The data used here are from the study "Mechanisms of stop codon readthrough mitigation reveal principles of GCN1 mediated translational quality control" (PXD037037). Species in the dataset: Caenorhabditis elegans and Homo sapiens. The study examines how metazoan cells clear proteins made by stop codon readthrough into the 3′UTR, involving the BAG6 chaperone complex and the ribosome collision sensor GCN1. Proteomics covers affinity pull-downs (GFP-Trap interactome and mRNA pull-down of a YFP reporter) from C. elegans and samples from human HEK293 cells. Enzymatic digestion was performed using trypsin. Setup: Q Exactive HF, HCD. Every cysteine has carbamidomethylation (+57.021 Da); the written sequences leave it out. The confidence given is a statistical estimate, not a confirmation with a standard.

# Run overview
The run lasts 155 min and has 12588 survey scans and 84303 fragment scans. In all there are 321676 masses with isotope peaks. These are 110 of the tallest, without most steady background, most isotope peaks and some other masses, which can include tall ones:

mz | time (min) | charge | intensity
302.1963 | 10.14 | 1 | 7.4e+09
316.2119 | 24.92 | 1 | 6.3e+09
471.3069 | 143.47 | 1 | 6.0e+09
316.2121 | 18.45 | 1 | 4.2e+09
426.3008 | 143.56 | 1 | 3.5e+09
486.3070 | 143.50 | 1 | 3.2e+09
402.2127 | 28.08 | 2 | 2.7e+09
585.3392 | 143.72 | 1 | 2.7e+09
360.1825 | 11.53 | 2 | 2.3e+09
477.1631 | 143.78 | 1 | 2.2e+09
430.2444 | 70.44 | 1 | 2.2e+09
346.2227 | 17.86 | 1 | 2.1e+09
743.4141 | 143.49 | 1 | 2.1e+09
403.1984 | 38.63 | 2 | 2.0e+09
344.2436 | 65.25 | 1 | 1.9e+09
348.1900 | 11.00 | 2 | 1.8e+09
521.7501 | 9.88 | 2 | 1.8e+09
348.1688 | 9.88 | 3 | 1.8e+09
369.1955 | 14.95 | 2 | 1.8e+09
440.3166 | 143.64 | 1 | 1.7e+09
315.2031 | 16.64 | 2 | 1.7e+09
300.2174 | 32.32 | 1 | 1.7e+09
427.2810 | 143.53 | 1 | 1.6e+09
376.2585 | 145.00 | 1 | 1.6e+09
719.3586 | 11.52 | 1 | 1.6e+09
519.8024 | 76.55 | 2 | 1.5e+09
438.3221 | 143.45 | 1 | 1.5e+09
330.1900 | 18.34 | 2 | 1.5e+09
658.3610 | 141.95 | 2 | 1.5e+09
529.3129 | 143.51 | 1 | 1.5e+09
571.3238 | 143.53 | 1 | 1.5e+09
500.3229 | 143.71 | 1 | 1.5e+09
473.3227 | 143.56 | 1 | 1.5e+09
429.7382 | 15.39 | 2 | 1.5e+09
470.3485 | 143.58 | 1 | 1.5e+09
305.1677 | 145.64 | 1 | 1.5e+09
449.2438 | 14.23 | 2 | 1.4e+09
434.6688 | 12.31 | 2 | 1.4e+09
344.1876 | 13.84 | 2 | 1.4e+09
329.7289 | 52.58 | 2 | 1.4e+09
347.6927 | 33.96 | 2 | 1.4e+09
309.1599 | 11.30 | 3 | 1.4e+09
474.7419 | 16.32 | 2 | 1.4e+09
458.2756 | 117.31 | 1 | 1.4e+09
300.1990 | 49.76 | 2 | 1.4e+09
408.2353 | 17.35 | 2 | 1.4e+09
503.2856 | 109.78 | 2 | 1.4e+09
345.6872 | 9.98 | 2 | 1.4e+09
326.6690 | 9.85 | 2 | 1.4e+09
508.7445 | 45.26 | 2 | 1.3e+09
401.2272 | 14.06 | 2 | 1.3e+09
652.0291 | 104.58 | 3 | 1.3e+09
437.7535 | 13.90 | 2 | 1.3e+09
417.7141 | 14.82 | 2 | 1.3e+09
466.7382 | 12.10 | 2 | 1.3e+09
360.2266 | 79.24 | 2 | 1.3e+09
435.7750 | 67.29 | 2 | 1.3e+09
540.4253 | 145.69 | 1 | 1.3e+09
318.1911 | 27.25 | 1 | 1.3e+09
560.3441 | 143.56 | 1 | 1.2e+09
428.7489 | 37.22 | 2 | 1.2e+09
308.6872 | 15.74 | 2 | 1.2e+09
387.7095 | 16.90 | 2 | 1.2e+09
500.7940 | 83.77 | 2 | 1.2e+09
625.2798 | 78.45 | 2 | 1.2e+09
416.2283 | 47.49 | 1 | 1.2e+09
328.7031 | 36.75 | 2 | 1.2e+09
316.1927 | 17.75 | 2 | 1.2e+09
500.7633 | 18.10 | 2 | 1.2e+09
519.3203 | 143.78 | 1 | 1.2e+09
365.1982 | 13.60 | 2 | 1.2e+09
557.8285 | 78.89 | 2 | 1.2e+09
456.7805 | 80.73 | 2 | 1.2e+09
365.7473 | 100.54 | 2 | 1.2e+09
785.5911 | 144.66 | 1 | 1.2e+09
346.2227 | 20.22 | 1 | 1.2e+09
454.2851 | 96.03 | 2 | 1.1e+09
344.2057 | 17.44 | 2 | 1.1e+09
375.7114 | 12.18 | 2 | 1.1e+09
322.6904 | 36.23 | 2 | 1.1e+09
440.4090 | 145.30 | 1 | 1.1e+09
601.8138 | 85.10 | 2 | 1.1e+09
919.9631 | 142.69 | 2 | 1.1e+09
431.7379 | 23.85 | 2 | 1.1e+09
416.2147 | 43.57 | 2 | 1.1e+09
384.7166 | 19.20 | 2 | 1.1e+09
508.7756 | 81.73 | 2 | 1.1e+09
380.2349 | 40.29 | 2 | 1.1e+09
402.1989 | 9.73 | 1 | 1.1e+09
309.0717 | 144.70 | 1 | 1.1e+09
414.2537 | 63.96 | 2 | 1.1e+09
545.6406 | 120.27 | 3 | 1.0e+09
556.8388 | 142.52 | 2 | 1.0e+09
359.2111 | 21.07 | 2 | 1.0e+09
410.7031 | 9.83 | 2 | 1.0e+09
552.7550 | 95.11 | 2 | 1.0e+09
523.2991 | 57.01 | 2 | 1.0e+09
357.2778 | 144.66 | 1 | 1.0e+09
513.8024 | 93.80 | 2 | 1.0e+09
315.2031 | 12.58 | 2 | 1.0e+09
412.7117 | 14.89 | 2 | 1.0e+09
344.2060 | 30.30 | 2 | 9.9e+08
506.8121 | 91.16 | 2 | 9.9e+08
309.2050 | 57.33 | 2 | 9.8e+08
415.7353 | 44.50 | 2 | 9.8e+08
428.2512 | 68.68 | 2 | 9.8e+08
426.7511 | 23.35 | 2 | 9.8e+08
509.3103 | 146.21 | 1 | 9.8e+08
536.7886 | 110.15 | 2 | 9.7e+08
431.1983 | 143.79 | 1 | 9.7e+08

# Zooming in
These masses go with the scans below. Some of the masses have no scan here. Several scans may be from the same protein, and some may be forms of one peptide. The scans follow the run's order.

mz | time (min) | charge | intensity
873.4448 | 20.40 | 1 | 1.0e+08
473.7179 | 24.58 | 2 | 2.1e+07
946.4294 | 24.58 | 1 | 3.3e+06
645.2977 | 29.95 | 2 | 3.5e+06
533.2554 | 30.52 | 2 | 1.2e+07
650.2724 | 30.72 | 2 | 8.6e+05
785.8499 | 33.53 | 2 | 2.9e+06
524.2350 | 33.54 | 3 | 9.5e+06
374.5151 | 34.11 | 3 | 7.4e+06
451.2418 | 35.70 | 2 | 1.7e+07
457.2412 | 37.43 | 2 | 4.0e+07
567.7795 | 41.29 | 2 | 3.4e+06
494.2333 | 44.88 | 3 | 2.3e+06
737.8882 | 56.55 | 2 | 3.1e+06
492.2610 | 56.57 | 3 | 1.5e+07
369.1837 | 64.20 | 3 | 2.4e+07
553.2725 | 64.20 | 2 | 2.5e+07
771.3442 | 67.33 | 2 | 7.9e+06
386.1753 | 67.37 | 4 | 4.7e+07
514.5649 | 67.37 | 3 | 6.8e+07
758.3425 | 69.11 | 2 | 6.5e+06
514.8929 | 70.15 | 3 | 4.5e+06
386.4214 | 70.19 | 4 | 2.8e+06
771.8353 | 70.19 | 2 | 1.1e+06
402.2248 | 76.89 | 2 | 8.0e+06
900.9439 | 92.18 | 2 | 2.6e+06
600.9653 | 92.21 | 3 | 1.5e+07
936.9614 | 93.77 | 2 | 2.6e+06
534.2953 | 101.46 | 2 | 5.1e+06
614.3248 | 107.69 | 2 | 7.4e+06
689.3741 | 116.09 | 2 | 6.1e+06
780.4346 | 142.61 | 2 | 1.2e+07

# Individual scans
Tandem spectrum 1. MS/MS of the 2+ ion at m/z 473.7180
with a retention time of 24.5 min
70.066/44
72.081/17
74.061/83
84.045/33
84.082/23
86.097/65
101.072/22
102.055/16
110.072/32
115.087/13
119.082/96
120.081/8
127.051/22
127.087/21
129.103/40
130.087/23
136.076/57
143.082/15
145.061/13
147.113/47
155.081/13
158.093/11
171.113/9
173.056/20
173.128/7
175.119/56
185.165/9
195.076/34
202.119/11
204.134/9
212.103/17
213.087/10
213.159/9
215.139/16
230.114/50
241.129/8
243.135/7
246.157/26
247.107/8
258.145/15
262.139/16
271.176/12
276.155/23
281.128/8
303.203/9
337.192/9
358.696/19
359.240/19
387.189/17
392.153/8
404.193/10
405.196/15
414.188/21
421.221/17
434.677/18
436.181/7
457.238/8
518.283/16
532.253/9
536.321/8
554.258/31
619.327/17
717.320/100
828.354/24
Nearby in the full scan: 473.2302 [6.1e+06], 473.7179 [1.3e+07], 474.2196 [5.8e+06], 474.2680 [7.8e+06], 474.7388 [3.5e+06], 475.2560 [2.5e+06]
Best hit: TQYTRYD 0.85
From: NADH dehydrogenase [ubiquinone] 1 subunit C2 (nduc-2, Q9BL33)
Fragment annotation: y(5) at 717.320, a(1) at 74.061, immonium Y at 136.076, b(2) at 230.114, immonium Q-17 at 84.045, y(4) at 554.258, y(6)-17 at 828.354, immonium Q at 101.072, y(6)-18(2+) at 414.188, int(YTR) at 421.221, b(2)-18 at 212.103, a(2) at 202.119, b(2)-17 at 213.087, y(3)-17 at 436.181

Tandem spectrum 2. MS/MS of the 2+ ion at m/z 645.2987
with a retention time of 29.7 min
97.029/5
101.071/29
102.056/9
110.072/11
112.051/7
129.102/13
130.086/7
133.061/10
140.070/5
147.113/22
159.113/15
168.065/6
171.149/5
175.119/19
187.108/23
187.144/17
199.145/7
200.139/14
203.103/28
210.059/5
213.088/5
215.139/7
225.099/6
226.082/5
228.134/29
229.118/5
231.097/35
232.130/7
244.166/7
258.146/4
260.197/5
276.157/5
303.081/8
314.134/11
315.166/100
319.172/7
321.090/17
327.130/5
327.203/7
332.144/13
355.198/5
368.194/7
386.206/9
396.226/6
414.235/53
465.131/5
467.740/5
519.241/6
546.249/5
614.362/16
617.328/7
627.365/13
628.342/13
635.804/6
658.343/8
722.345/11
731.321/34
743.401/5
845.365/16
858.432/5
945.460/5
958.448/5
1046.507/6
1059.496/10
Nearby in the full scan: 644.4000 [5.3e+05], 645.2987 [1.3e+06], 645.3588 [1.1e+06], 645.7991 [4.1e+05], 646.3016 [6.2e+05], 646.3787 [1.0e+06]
Best hit: TETLNPDDQEK 0.99
From: Microsomal triglyceride transfer protein homolog (dsc-4, G5ECG7)
Fragment annotation: b(2) at 231.097, y(6) at 731.321, immonium Q at 101.071, a(2) at 203.103, y(1) at 147.113, y(7) at 845.365, y(1)-18 at 129.102, b(3) at 332.144, b(3)-18 at 314.134, y(9) at 1059.496, immonium E at 102.056, y(3)-18 at 386.206, y(1)-17 at 130.086, y(4) at 519.241, y(2) at 276.157, int(NPD) at 327.130, y(8) at 958.448, b(2)-18 at 213.088, y(2)-18 at 258.146

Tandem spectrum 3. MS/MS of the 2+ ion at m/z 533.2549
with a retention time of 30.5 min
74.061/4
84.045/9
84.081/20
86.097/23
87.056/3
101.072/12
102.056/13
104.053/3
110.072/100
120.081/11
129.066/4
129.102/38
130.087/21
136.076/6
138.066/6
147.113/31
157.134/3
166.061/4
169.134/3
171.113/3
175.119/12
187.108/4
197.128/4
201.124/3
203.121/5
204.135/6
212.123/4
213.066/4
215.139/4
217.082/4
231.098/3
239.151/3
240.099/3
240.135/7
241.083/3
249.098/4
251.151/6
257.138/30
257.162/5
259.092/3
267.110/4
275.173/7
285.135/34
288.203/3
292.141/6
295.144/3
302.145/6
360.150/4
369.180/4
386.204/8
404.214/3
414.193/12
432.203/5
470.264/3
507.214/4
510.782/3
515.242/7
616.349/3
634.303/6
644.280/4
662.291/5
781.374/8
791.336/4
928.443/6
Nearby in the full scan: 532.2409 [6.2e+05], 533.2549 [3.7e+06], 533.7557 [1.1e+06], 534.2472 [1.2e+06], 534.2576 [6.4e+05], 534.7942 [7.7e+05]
Best hit: HFFTEEQK 0.99
From: Heat shock 70 kDa protein 13 (stc-1, Q20752)
Fragment annotation: immonium H at 110.072, y(1)-18 at 129.102, b(2) at 285.135, y(1) at 147.113, a(2) at 257.138, y(1)-17 at 130.087, immonium K-17 at 84.081, immonium E at 102.056, immonium Q at 101.072, b(3)-18 at 414.193, immonium F at 120.081, immonium E-18 at 84.045, y(3)-18 at 386.204, y(6) at 781.374, y(2) at 275.173, b(4)-18 at 515.242, y(7) at 928.443, y(5) at 634.303, y(2)-18 at 257.162, b(3) at 432.203, b(5) at 662.291, b(6) at 791.336, b(5)-18 at 644.280, immonium T at 74.061, int(EE-18) at 241.083, int(FF) at 295.144, y(3) at 404.214, int(EE) at 259.092, int(TE) at 231.098

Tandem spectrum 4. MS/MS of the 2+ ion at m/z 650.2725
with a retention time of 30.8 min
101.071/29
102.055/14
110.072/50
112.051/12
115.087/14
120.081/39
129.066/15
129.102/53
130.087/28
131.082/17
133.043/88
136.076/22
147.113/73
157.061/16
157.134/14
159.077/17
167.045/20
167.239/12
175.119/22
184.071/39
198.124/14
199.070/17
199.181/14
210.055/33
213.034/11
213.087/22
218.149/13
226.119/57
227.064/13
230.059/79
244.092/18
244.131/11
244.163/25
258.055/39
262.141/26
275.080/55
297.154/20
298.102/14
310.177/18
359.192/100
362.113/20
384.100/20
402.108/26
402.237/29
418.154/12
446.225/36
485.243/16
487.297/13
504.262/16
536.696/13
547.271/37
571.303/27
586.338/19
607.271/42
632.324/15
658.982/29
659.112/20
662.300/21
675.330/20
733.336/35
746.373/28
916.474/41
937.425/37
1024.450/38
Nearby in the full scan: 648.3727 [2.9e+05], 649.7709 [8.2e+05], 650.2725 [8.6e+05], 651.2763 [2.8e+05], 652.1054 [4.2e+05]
Best hit: CNSGFADTSPDK isolated at M+1 0.99
From: Transmembrane matrix receptor MUP-4 (mup-4, Q21281)
Fragment annotation: y(3) at 359.192, a(1) at 133.043, y(1) at 147.113, b(2) at 275.080, y(1)-18 at 129.102, immonium F at 120.081, b(2)-17 at 258.055, y(10) at 1024.450, y(9) at 937.425, y(5) at 547.271, y(4) at 446.225, y(7) at 733.336, y(1)-17 at 130.087, y(2) at 262.141, b(4)-17 at 402.108, y(6) at 662.300, b(3) at 362.113, y(2)-18 at 244.131

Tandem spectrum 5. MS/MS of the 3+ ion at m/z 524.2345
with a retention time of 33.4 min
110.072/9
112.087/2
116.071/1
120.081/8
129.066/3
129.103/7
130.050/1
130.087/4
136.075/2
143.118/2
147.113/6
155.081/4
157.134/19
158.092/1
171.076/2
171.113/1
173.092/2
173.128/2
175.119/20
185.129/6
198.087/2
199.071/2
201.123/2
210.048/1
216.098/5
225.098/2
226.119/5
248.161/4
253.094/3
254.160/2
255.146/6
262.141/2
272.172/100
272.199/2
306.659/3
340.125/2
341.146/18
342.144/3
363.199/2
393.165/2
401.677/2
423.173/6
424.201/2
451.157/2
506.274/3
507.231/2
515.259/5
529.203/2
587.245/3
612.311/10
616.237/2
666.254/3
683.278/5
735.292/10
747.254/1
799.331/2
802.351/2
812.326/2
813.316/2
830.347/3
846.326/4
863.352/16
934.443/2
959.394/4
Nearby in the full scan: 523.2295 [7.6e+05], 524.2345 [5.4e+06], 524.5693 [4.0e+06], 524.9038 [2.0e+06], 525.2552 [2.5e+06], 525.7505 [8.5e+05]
Best hit: TNQSHDFEPGADPR 0.99
From: Transmembrane matrix receptor MUP-4 (mup-4, Q21281)
Fragment annotation: y(2) at 272.172, y(1) at 175.119, int(PGAD) at 341.146, y(6) at 612.311, immonium H at 110.072, immonium F at 120.081, y(2)-17 at 255.146, b(6) at 683.278, b(2) at 216.098, int(PGA) at 226.119, y(5) at 515.259, int(PG) at 155.081, b(8) at 959.394, int(GA) at 129.066, b(6)(2+) at 342.144, b(6)-17 at 666.254, y(6)(2+) at 306.659, int(HD) at 253.094, b(7) at 830.347, int(SH) at 225.098, b(2)-18 at 198.087, int(SHD) at 340.125, b(7)-17 at 813.316, int(HDFE) at 529.203, y(2)-18 at 254.160, a(7) at 802.351, b(2)-17 at 199.071, immonium R-17 at 112.087, b(7)-18 at 812.326, y(1)-17 at 158.092

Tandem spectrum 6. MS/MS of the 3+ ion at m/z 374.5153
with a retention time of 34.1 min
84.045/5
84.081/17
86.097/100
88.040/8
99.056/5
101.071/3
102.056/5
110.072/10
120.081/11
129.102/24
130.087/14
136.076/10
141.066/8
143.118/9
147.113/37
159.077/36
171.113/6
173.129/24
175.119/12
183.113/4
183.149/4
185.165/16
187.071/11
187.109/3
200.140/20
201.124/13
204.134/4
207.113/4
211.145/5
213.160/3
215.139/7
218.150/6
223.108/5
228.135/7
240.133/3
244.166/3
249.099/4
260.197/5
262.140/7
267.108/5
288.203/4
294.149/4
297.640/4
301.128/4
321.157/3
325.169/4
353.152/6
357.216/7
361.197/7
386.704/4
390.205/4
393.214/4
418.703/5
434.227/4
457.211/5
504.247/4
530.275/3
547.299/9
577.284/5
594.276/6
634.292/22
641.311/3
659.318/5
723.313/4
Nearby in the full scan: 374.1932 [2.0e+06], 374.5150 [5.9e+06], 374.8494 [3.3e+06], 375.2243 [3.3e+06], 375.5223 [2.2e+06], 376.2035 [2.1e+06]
Best hit: DAVIEHYM[Oxidation]K 0.99
From: NADH dehydrogenase [ubiquinone] 1 subunit C2 (nduc-2, Q9BL33)
Fragment annotation: immonium L/I at 86.097, y(1) at 147.113, a(2) at 159.077, y(1)-18 at 129.102, immonium K-17 at 84.081, int(VI-28) at 185.165, y(1)-17 at 130.087, b(2) at 187.071, immonium H at 110.072, immonium Y at 136.076, int(AV-28) at 143.118, a(1) at 88.040, int(AV) at 171.113, y(5)-18(2+) at 353.152, y(4) at 594.276, y(5)-64 at 659.318, immonium E-18 at 84.045, y(6)(2+) at 418.703, immonium E at 102.056, int(EH) at 267.108, y(3) at 457.211, y(2) at 294.149, y(3)-64 at 393.214, int(HY) at 301.128, y(4)(2+) at 297.640, y(5) at 723.313, y(6)-64(2+) at 386.704, int(EH-18) at 249.099, y(4)-64 at 530.275, int(VI) at 213.160

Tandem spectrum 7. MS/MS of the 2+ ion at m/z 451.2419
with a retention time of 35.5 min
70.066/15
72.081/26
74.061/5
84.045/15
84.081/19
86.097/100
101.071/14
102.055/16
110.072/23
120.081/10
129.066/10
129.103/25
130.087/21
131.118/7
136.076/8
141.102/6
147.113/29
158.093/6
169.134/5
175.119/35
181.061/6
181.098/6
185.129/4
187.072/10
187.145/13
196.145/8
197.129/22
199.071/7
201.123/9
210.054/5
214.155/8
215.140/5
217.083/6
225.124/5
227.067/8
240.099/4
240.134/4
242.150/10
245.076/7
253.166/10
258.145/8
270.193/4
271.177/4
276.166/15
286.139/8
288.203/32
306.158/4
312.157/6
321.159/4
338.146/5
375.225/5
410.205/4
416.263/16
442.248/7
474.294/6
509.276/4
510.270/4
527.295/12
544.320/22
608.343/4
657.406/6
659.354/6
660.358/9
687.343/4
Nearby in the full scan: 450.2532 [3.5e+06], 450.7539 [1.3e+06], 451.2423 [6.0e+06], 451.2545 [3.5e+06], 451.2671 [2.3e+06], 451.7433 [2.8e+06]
Best hit: EDIQQIR 0.98
From: Heat shock 70 kDa protein 13 (stc-1, Q20752)
Fragment annotation: immonium L/I at 86.097, y(1) at 175.119, y(2) at 288.203, y(4) at 544.320, y(3) at 416.263, a(1) at 102.055, immonium E-18 at 84.045, immonium Q at 101.071, y(4)-17 at 527.295, b(2)-18 at 227.067, b(2) at 245.076, y(1)-17 at 158.093, a(2) at 217.083, y(5) at 657.406, y(2)-17 at 271.177, y(2)-18 at 270.193

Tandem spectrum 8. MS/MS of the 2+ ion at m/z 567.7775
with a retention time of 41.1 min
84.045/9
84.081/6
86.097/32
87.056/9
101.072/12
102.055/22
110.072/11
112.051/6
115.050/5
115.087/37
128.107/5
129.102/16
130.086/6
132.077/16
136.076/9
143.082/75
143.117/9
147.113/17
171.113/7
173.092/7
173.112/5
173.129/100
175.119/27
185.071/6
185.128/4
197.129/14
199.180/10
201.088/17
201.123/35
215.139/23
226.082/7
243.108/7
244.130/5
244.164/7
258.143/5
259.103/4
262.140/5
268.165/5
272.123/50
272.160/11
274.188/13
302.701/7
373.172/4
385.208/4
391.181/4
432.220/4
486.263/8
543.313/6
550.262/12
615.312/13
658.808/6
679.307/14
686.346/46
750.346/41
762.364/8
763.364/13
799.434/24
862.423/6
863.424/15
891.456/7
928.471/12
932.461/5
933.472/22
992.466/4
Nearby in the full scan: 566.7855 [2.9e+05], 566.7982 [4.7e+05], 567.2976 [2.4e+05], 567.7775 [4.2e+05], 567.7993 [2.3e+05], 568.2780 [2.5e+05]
Best hit: AAEIAEM[Oxidation]EVR 0.99
From: Heat shock 70 kDa protein 13 (stc-1, Q20752)
Fragment annotation: b(2) at 143.082, b(3) at 272.123, y(6)-64 at 686.346, y(6) at 750.346, a(2) at 115.087, immonium L/I at 86.097, y(1) at 175.119, y(7)-64 at 799.434, immonium E at 102.055, y(7) at 863.424, y(5) at 679.307, y(5)-64 at 615.312, y(2) at 274.188, y(4) at 550.262, y(8)-64 at 928.471, immonium E-18 at 84.045, a(3) at 244.130, y(7)(2+) at 432.220, y(8) at 992.466, b(4) at 385.208

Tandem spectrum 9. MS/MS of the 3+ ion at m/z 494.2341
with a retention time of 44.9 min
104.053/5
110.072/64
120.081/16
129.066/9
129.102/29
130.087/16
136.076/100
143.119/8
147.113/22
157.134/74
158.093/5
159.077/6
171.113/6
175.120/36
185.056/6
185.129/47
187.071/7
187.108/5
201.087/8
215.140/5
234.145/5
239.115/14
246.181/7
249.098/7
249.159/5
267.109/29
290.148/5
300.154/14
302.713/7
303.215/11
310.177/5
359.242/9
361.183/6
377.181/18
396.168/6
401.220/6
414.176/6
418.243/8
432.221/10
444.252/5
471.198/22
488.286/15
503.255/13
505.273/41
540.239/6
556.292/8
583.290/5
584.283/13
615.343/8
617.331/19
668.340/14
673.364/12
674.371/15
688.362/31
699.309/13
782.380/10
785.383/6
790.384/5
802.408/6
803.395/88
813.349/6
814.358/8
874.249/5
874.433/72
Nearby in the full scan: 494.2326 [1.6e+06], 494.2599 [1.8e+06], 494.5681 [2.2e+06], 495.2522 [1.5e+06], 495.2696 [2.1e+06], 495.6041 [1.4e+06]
Best hit: HEFGLDNYSDRK 0.99
From: Transmembrane matrix receptor MUP-4 (mup-4, Q21281)
Fragment annotation: immonium Y at 136.076, immonium H at 110.072, y(4) at 505.273, b(2) at 267.109, y(1)-18 at 129.102, b(4) at 471.198, y(1) at 147.113, immonium F at 120.081, y(1)-17 at 130.087, y(5) at 668.340, a(2) at 239.115, b(6) at 699.309, b(5) at 584.283, y(2) at 303.215, y(6) at 782.380, a(5) at 556.292, y(3) at 418.243, b(2)-18 at 249.098, b(3) at 414.176, b(3)-18 at 396.168, y(3)-17 at 401.220, b(7) at 813.349

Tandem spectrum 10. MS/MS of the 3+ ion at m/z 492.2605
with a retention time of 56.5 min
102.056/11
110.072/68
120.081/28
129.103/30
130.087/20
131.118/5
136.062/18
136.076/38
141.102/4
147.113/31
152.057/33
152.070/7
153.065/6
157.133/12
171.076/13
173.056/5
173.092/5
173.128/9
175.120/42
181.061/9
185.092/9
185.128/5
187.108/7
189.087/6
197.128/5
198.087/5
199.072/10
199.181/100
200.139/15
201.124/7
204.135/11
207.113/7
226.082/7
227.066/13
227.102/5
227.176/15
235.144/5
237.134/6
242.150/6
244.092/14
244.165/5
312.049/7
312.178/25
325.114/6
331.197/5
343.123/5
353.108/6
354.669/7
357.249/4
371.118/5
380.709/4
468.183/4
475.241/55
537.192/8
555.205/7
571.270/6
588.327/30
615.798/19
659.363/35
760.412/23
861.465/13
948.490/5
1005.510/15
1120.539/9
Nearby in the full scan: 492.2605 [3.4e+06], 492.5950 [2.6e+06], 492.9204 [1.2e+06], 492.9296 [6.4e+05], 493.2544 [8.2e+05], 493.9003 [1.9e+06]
Best hit: LIQDGSTTAIYHR 0.99
From: Phosphatidate cytidylyltransferase, mitochondrial (Y71F9B.2, Q9N4G7)
Fragment annotation: a(2) at 199.181, immonium H at 110.072, y(3) at 475.241, y(1) at 175.120, immonium Y at 136.076, y(5) at 659.363, y(4) at 588.327, y(2) at 312.178, y(6) at 760.412, y(11)-18(2+) at 615.798, b(2) at 227.176, y(9) at 1005.510, int(QD) at 244.092, y(7) at 861.465, int(ST-18) at 171.076, int(AI-28) at 157.133, y(10) at 1120.539, int(IQ) at 242.150, int(ST) at 189.087, y(8) at 948.490, int(DG) at 173.056, int(TA) at 173.092, int(AI) at 185.128, y(6)(2+) at 380.709

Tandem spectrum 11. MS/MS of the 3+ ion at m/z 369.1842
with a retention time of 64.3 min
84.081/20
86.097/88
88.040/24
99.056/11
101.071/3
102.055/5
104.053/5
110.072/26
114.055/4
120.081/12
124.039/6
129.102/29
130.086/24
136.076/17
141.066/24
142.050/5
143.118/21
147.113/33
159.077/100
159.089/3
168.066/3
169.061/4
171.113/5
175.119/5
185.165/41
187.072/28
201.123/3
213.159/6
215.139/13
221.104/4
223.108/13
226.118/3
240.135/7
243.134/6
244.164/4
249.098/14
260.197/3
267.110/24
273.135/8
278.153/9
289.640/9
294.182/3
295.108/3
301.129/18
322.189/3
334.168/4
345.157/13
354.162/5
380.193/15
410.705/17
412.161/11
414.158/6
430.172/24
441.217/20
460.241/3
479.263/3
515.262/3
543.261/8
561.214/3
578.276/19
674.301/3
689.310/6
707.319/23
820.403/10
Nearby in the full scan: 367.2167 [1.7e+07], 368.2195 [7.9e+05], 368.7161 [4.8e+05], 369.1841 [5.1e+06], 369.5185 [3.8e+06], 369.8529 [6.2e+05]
Compared with scan 6, this peptide measures about 15.99 Da lighter. The peaks in common include that scan's b(2) and y(1). Shifted by that mass, divided by the ion's charge: that scan's y(2) to 278.153, y(3) to 441.217, y(4) to 578.276, y(4)(2+) to 289.640, y(5) to 707.319.
Best hit: DAVIEHYMK 0.99
From: NADH dehydrogenase [ubiquinone] 1 subunit C2 (nduc-2, Q9BL33)
Fragment annotation: a(2) at 159.077, immonium L/I at 86.097, int(VI-28) at 185.165, y(1) at 147.113, y(1)-18 at 129.102, b(2) at 187.072, immonium H at 110.072, int(EH) at 267.110, a(1) at 88.040, int(EHY) at 430.172, y(1)-17 at 130.086, y(5) at 707.319, int(AV-28) at 143.118, y(3) at 441.217, immonium K-17 at 84.081, y(4) at 578.276, int(HY) at 301.129, y(6)(2+) at 410.705, immonium Y at 136.076, int(IEH) at 380.193, int(EH-18) at 249.098, y(5)-18(2+) at 345.157, int(IE-28) at 215.139, int(EHY-18) at 412.161, y(6) at 820.403, y(4)(2+) at 289.640, y(2) at 278.153, int(HY-28) at 273.135, y(5)-18 at 689.310, int(IE) at 243.134, int(VI) at 213.159, int(AV) at 171.113, immonium M at 104.053, immonium E at 102.055, y(5)(2+) at 354.162, b(2)-18 at 169.061, int(EHYM) at 561.214, y(7)(2+) at 460.241, int(VIEH) at 479.263

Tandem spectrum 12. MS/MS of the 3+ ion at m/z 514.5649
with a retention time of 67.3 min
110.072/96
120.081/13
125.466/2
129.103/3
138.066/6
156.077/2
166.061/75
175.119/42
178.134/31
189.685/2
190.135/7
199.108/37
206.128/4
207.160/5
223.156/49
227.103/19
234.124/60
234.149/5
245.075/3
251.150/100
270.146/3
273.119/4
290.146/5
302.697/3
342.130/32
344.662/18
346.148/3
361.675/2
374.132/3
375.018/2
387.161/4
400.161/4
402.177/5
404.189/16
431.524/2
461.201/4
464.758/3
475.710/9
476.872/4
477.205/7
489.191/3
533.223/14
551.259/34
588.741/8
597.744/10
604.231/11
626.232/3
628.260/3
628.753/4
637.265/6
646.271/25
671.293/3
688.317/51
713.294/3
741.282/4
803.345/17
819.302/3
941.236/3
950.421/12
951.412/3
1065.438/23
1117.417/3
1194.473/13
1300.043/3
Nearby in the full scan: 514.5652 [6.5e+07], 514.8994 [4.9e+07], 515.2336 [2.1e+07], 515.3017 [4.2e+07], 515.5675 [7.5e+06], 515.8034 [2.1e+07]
Best hit: LHPEDFDHFNDR 0.99
From: NADH dehydrogenase [ubiquinone] 1 subunit C2 (nduc-2, Q9BL33)
Fragment annotation: b(2) at 251.150, immonium H at 110.072, y(5) at 688.317, a(2) at 223.156, y(1) at 175.119, int(PE-28) at 199.108, y(4) at 551.259, int(PED) at 342.130, y(10)(2+) at 646.271, y(8) at 1065.438, int(PE) at 227.103, y(5)(2+) at 344.662, y(6) at 803.345, y(3) at 404.189, y(8)(2+) at 533.223, y(9) at 1194.473, immonium F at 120.081, y(7) at 950.421, y(9)(2+) at 597.744, y(7)(2+) at 475.710, y(9)-18(2+) at 588.741, y(10)-18(2+) at 637.265, y(6)(2+) at 402.177, y(2) at 290.146, int(PEDFDH) at 741.282, y(3)-17 at 387.161, y(11)(3+) at 476.872, y(2)-17 at 273.119, int(FDH) at 400.161, int(ED) at 245.075, y(5)-17 at 671.293

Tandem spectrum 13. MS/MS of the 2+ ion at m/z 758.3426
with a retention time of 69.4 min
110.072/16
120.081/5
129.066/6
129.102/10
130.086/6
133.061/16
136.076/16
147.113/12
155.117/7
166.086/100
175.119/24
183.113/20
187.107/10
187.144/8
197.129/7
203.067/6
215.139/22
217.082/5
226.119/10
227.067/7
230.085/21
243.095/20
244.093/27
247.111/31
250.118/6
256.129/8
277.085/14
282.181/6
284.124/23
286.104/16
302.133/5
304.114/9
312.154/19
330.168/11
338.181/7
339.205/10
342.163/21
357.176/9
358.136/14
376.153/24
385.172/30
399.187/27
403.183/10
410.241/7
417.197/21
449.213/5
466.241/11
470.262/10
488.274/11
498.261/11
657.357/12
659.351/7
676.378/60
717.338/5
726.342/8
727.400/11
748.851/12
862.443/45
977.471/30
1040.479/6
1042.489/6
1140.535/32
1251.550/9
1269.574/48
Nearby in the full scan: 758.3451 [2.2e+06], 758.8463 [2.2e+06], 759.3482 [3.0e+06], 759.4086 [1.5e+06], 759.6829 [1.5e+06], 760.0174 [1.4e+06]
Best hit: VM[Oxidation]EYDGEPIQYR 0.99
From: Transmembrane matrix receptor MUP-4 (mup-4, Q21281)
Fragment annotation: y(5) at 676.378, y(10) at 1269.574, y(7) at 862.443, y(9) at 1140.535, b(2) at 247.111, y(8) at 977.471, y(1) at 175.119, b(3) at 376.153, int(GEP) at 284.124, b(2)-64 at 183.113, b(3)-64 at 312.154, immonium Y at 136.076, y(3) at 466.241, int(PIQ) at 339.205, precursor-64(2+) at 726.342, y(2) at 338.181, y(5)-17 at 659.351, y(3)-17 at 449.213

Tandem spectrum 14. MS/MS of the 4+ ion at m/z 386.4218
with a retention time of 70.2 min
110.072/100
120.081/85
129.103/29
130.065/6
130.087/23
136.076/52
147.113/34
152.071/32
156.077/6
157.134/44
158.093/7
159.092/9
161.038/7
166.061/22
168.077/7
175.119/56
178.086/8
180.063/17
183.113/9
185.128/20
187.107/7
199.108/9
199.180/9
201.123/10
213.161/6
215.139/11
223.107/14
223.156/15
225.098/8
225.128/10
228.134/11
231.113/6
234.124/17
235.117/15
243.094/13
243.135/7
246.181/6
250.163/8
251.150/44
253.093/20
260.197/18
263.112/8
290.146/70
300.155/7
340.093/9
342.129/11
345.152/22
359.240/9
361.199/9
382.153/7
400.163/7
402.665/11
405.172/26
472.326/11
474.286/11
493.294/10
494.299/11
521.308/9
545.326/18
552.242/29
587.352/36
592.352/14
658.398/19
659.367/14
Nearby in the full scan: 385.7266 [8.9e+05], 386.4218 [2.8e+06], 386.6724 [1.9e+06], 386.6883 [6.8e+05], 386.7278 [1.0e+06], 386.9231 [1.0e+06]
Relative to scan 12, this peptide measures about 0.99 Da heavier. The peaks in common include that scan's b(2), y(1) and y(2). Moved by the same mass, divided by the ion's charge: scan 12's y(3) to 405.172, y(4) to 552.242, y(5)(2+) to 345.152, y(6)(2+) to 402.665.
Best hit: LHPEDFDHFN[Deamidated]DR 0.99
From: NADH dehydrogenase [ubiquinone] 1 subunit C2 (nduc-2, Q9BL33)
Fragment annotation: immonium H at 110.072, immonium F at 120.081, y(2) at 290.146, y(1) at 175.119, b(2) at 251.150, y(4) at 552.242, y(3) at 405.172, y(5)(2+) at 345.152, a(2) at 223.156, y(6)(2+) at 402.665, int(PED) at 342.129, int(FDH) at 400.163, y(1)-17 at 158.093

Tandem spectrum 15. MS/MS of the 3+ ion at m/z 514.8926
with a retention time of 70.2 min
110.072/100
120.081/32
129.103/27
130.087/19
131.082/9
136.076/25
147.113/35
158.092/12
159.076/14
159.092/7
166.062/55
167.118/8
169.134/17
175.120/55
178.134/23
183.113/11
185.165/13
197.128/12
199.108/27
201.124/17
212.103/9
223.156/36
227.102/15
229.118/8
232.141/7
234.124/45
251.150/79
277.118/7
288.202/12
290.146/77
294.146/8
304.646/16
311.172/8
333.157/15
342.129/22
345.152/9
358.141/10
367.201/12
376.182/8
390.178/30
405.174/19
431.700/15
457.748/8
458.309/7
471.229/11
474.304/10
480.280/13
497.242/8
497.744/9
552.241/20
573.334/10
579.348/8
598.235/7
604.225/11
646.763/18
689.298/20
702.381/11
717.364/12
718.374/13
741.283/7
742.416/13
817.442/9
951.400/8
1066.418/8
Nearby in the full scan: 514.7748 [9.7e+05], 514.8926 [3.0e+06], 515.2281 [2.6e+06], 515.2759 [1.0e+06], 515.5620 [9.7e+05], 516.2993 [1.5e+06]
The same neutral mass as scan 14, in a different charge state and at about the same time. Shared peaks include scan 14's b(2), y(1), y(2), y(3), y(4) and y(5)(2+).
Best hit: LHPEDFDHFN[Deamidated]DR 0.99
From: NADH dehydrogenase [ubiquinone] 1 subunit C2 (nduc-2, Q9BL33)
Fragment annotation: immonium H at 110.072, b(2) at 251.150, y(2) at 290.146, y(1) at 175.120, a(2) at 223.156, immonium F at 120.081, int(PE-28) at 199.108, int(PED) at 342.129, y(4) at 552.241, y(5) at 689.298, y(3) at 405.174, y(10)(2+) at 646.763, int(PE) at 227.102, y(1)-17 at 158.092, int(PEDFD) at 604.225, y(5)(2+) at 345.152, y(7) at 951.400, y(8) at 1066.418, y(9)(2+) at 598.235, int(PEDFDH) at 741.283

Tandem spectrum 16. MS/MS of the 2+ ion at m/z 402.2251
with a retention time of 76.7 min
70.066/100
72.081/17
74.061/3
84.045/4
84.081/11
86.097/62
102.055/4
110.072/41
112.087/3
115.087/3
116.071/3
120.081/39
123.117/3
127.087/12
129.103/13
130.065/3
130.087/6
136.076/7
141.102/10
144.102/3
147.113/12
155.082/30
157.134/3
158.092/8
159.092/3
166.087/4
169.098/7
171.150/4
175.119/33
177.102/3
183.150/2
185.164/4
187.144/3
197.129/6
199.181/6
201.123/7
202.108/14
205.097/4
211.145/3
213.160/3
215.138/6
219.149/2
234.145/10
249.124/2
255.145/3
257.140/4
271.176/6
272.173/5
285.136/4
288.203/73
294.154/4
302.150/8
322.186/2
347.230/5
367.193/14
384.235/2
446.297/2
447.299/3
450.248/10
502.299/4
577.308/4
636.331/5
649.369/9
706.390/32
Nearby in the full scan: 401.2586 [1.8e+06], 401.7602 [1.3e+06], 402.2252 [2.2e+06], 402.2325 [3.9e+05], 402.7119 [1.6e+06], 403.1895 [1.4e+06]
Best hit: PGFVDLR 0.95
From: Transmembrane matrix receptor MUP-4 (mup-4, Q21281)
Fragment annotation: immonium P at 70.066, y(2) at 288.203, immonium L/I at 86.097, immonium F at 120.081, y(1) at 175.119, y(6) at 706.390, b(2) at 155.082, immonium V at 72.081, a(2) at 127.087, y(5) at 649.369, y(1)-17 at 158.092, b(3) at 302.150, y(2)-17 at 271.176, y(4) at 502.299, int(GF) at 205.097, immonium R-17 at 112.087, int(GF-28) at 177.102

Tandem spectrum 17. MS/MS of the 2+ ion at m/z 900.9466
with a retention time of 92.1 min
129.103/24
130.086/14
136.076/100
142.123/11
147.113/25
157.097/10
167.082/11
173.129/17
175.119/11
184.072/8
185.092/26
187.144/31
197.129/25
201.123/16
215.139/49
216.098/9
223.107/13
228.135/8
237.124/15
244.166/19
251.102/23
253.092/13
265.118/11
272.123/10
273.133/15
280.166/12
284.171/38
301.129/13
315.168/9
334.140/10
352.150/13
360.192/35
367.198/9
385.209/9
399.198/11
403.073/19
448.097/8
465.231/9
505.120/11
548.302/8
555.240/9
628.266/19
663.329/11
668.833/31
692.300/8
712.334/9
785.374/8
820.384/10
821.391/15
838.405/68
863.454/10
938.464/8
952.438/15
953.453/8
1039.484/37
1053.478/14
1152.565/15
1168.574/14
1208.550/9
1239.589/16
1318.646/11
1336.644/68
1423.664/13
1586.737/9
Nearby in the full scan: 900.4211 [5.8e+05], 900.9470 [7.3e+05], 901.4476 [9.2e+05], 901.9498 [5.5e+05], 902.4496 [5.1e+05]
Best hit: ITYSPSLSNPLNDDHK 0.99
From: Transmembrane matrix receptor MUP-4 (mup-4, Q21281)
Fragment annotation: immonium Y at 136.076, y(12) at 1336.644, y(7) at 838.405, b(2) at 215.139, y(2) at 284.171, y(9) at 1039.484, b(3)-18 at 360.192, a(2) at 187.144, y(12)(2+) at 668.833, int(SP) at 185.092, b(2)-18 at 197.129, y(1) at 147.113, y(1)-18 at 129.103, int(YS) at 251.102, y(5) at 628.266, int(SL-28) at 173.129, y(11) at 1239.589, int(SL) at 201.123, y(7)-17 at 821.391, y(10) at 1152.565, y(8) at 952.438, int(TY-28) at 237.124, y(1)-17 at 130.086, int(TYS) at 352.150, y(13) at 1423.664, int(YS-28) at 223.107, int(DH) at 253.092, int(TY) at 265.118, y(3) at 399.198, int(SP-18) at 167.082, y(12)-18 at 1318.646, int(SPS) at 272.123, int(TYS-18) at 334.140, int(SP-28) at 157.097, y(7)-18 at 820.384, b(4) at 465.231, y(13)(2+) at 712.334, int(PLNDD) at 555.240, int(SPSL) at 385.209, y(14) at 1586.737, y(14)-17(2+) at 785.374, int(PLNDDH) at 692.300, int(LN) at 228.135

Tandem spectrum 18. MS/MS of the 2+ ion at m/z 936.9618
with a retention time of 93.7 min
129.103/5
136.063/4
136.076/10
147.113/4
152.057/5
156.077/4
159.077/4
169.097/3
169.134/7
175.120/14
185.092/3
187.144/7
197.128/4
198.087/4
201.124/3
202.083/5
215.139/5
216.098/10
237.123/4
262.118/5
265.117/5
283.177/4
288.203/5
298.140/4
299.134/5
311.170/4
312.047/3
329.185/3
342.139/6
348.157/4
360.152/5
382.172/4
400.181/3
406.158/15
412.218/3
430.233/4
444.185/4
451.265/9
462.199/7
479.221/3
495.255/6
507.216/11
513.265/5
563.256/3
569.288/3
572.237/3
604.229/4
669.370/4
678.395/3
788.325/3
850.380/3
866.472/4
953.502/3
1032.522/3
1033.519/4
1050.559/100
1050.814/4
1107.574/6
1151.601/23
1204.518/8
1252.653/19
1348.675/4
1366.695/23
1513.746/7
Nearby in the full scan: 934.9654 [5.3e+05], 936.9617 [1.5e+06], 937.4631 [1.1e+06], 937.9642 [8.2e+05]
Best hit: ASSNFNTTPSSTNLYIR 0.99
From: RRM domain-containing protein (sup-26, D5MCQ5)
Fragment annotation: y(9) at 1050.559, y(10) at 1151.601, y(12) at 1366.695, y(11) at 1252.653, y(1) at 175.120, b(5) at 507.216, immonium Y at 136.076, int(NT) at 216.098, y(3) at 451.265, y(13) at 1513.746, b(4)-18 at 342.139, int(SN) at 202.083, y(2) at 288.203, int(NF) at 262.118, b(4) at 360.152, b(6)-17 at 604.229, y(7) at 866.472, y(12)-18 at 1348.675, int(TNL-18) at 311.170, int(NT-18) at 198.087, b(2) at 159.077, y(9)-17 at 1033.519, int(TNL) at 329.185, y(5) at 678.395, int(PS) at 185.092, a(5) at 479.221, y(8) at 953.502

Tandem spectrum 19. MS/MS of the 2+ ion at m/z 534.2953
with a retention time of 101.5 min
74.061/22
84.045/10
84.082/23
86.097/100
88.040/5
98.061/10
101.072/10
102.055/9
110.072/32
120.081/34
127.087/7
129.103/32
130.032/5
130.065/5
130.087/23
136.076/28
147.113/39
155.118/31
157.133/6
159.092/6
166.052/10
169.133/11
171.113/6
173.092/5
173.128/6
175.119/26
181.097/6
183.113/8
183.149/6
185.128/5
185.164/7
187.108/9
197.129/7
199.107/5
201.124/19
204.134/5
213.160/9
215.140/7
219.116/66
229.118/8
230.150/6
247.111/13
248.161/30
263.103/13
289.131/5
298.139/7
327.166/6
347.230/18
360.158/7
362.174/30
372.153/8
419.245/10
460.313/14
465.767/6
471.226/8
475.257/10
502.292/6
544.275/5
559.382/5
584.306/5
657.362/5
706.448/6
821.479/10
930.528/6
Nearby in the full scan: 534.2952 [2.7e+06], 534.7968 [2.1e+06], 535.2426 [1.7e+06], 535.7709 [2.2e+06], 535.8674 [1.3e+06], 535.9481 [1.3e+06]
Best hit: M[Oxidation]VDFVIVTK 0.99
From: Phosphatidate cytidylyltransferase, mitochondrial (Y71F9B.2, Q9N4G7)
Fragment annotation: immonium L/I at 86.097, a(2) at 219.116, y(1) at 147.113, immonium F at 120.081, y(1)-18 at 129.103, y(2) at 248.161, int(VDF) at 362.174, immonium K-17 at 84.082, y(1)-17 at 130.087, immonium T at 74.061, int(VT) at 201.124, y(3) at 347.230, y(4) at 460.313, int(DF) at 263.103, b(2) at 247.111, int(DFVI) at 475.257, y(7) at 821.479, int(VI) at 213.160, b(2)-64 at 183.113, b(3)-64 at 298.139, int(VI-28) at 185.164, y(2)-18 at 230.150, int(VT-28) at 173.128, y(6) at 706.448, precursor-64(2+) at 502.292, immonium D at 88.040, b(6)-64 at 657.362, b(5)-64 at 544.275, y(5) at 559.382

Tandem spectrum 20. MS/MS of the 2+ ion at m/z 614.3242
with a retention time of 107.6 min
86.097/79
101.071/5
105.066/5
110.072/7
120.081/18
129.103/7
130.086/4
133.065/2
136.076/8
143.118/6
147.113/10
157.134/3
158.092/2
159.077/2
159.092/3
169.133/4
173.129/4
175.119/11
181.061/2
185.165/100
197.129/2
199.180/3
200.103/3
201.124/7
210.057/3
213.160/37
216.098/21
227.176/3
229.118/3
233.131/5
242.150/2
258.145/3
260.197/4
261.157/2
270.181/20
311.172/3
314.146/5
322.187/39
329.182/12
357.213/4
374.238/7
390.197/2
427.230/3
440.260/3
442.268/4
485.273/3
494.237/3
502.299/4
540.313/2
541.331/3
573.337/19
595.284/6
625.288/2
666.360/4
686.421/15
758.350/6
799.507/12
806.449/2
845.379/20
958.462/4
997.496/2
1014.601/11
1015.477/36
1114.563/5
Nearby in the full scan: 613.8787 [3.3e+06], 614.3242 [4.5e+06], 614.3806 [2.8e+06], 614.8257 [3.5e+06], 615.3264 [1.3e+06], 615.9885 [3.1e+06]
Best hit: IVGLSYTGDFR 0.99
From: Phosphatidate cytidylyltransferase, mitochondrial (Y71F9B.2, Q9N4G7)
Fragment annotation: a(2) at 185.165, immonium L/I at 86.097, y(2) at 322.187, b(2) at 213.160, y(9) at 1015.477, b(3) at 270.181, y(7) at 845.379, immonium F at 120.081, y(1) at 175.119, immonium Y at 136.076, int(LS) at 201.124, y(5) at 595.284, y(6) at 758.350, y(10) at 1114.563, int(LS-28) at 173.129, int(VGLS) at 357.213, y(8) at 958.462, y(4) at 494.237, int(GLS) at 258.145, int(TG) at 159.077, y(1)-17 at 158.092
Probably co-isolated: VISQLIAQNLK (2+, m/z 613.88): y(1) at 147.113, y(2) at 260.197, y(3) at 374.238, y(4) at 502.299, b(5) at 541.331, y(5) at 573.337, y(6) at 686.421, y(7) at 799.507, y(9) at 1014.601

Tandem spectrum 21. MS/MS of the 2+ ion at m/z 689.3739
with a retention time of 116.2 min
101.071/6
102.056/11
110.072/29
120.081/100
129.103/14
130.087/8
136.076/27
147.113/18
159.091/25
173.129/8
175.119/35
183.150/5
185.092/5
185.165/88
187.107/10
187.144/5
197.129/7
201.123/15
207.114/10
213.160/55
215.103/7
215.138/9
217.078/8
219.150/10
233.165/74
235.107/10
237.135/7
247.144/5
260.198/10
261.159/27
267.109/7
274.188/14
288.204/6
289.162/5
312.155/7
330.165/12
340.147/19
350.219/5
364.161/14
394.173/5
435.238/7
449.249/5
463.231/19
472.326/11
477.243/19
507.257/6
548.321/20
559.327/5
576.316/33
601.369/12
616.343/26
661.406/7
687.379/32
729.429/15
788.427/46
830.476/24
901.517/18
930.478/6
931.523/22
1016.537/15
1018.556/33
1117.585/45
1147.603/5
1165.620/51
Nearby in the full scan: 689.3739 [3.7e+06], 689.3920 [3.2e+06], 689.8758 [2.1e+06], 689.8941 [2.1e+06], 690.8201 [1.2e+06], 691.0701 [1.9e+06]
Best hit: FITDLTAGGVEVR 0.99
From: Microsomal triglyceride transfer protein homolog (dsc-4, G5ECG7)
Fragment annotation: immonium F at 120.081, a(2) at 233.165, y(8) at 788.427, y(11) at 1117.585, y(1) at 175.119, y(7) at 687.379, b(2) at 261.159, y(6) at 616.343, y(9) at 901.517, y(10) at 1016.537, y(2) at 274.188, int(ITD) at 330.165, immonium E at 102.056, int(ITD-18) at 312.155

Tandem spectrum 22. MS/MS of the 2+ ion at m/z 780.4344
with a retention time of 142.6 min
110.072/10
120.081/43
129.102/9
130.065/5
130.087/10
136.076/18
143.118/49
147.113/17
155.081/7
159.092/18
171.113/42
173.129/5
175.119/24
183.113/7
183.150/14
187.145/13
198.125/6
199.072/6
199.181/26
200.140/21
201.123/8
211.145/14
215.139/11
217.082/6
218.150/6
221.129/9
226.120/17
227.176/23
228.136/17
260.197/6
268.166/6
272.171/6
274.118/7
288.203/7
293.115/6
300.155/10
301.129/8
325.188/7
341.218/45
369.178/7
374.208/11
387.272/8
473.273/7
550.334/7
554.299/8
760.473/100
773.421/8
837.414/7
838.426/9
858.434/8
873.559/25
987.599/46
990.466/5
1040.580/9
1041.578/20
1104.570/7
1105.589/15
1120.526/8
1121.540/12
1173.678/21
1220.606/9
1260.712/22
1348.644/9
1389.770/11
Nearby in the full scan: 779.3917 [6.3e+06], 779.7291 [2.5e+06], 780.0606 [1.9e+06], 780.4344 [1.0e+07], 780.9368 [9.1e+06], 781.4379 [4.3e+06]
Best hit: AVESWNLPLYVIR 0.99
From: Transmembrane matrix receptor MUP-4 (mup-4, Q21281)
Fragment annotation: y(6) at 760.473, a(2) at 143.118, y(8) at 987.599, b(2) at 171.113, y(7) at 873.559, y(1) at 175.119, y(10) at 1260.712, int(NL-28) at 200.140, y(9) at 1173.678, immonium W at 159.092, immonium Y at 136.076, int(NL) at 228.136, int(LP) at 211.145, int(LP-28) at 183.150, int(PLY) at 374.208, b(3) at 300.155, int(WN) at 301.129, y(3) at 387.272, int(NLP) at 325.188, int(SW) at 274.118, b(4)-18 at 369.178, y(4) at 550.334, y(2) at 288.203, int(PLYV) at 473.273, int(ES-18) at 199.072, int(ES) at 217.082

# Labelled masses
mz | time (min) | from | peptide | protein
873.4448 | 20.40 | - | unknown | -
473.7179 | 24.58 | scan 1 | TQYTRYD | nduc-2
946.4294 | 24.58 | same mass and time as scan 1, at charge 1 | TQYTRYD | nduc-2
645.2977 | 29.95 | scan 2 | TETLNPDDQEK | dsc-4
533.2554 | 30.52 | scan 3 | HFFTEEQK | stc-1
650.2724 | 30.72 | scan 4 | CNSGFADTSPDK isolated at M+1 | mup-4
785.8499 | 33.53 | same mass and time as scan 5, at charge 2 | TNQSHDFEPGADPR | mup-4
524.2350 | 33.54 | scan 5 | TNQSHDFEPGADPR | mup-4
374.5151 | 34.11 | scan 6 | DAVIEHYM[Oxidation]K | nduc-2
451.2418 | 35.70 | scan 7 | EDIQQIR | stc-1
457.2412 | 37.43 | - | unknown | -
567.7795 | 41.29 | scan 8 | AAEIAEM[Oxidation]EVR | stc-1
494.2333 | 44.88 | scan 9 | HEFGLDNYSDRK | mup-4
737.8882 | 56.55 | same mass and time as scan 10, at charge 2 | LIQDGSTTAIYHR | Y71F9B.2
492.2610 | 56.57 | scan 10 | LIQDGSTTAIYHR | Y71F9B.2
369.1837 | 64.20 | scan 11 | DAVIEHYMK | nduc-2
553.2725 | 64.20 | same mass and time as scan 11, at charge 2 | DAVIEHYMK | nduc-2
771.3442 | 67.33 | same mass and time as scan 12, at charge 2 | LHPEDFDHFNDR | nduc-2
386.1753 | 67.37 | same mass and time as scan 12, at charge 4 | LHPEDFDHFNDR | nduc-2
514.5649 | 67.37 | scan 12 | LHPEDFDHFNDR | nduc-2
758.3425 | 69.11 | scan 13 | VM[Oxidation]EYDGEPIQYR | mup-4
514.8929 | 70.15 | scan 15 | LHPEDFDHFN[Deamidated]DR | nduc-2
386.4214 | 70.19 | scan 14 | LHPEDFDHFN[Deamidated]DR | nduc-2
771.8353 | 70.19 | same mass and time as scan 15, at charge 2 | LHPEDFDHFN[Deamidated]DR | nduc-2
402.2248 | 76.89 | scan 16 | PGFVDLR | mup-4
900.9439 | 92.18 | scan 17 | ITYSPSLSNPLNDDHK | mup-4
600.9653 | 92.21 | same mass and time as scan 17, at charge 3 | ITYSPSLSNPLNDDHK | mup-4
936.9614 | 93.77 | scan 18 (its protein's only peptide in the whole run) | ASSNFNTTPSSTNLYIR | sup-26 (rests on one peptide)
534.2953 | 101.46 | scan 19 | M[Oxidation]VDFVIVTK | Y71F9B.2
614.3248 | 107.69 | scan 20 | IVGLSYTGDFR | Y71F9B.2
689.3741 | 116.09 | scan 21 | FITDLTAGGVEVR | dsc-4
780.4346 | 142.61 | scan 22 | AVESWNLPLYVIR | mup-4

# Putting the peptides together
- Scans 1, 6, 11, 12, 14 and 15: 3 peptides of NADH dehydrogenase [ubiquinone] 1 subunit C2 (nduc-2, Q9BL33). These scans cover residues 96-116 and 133-139 of its 139 residues.
- Scans 2 and 21: 2 peptides of Microsomal triglyceride transfer protein homolog (dsc-4, G5ECG7). These scans cover residues 463-475 and 569-579 of its 892 residues.
- Scans 3, 7 and 8: 3 peptides of Heat shock 70 kDa protein 13 (stc-1, Q20752). These scans cover residues 196-205, 291-297 and 432-439 of its 450 residues.
- Scans 4, 5, 9, 13, 16, 17 and 22: 7 peptides of Transmembrane matrix receptor MUP-4 (mup-4, Q21281). These scans cover residues 100-111, 488-499, 1332-1343, 1495-1507, 1513-1528, 1746-1752 and 2069-2082 of its 2104 residues.
- Scans 10, 19 and 20: 3 peptides of Phosphatidate cytidylyltransferase, mitochondrial (Y71F9B.2, Q9N4G7). These scans cover residues 38-46, 170-180 and 223-235 of its 321 residues.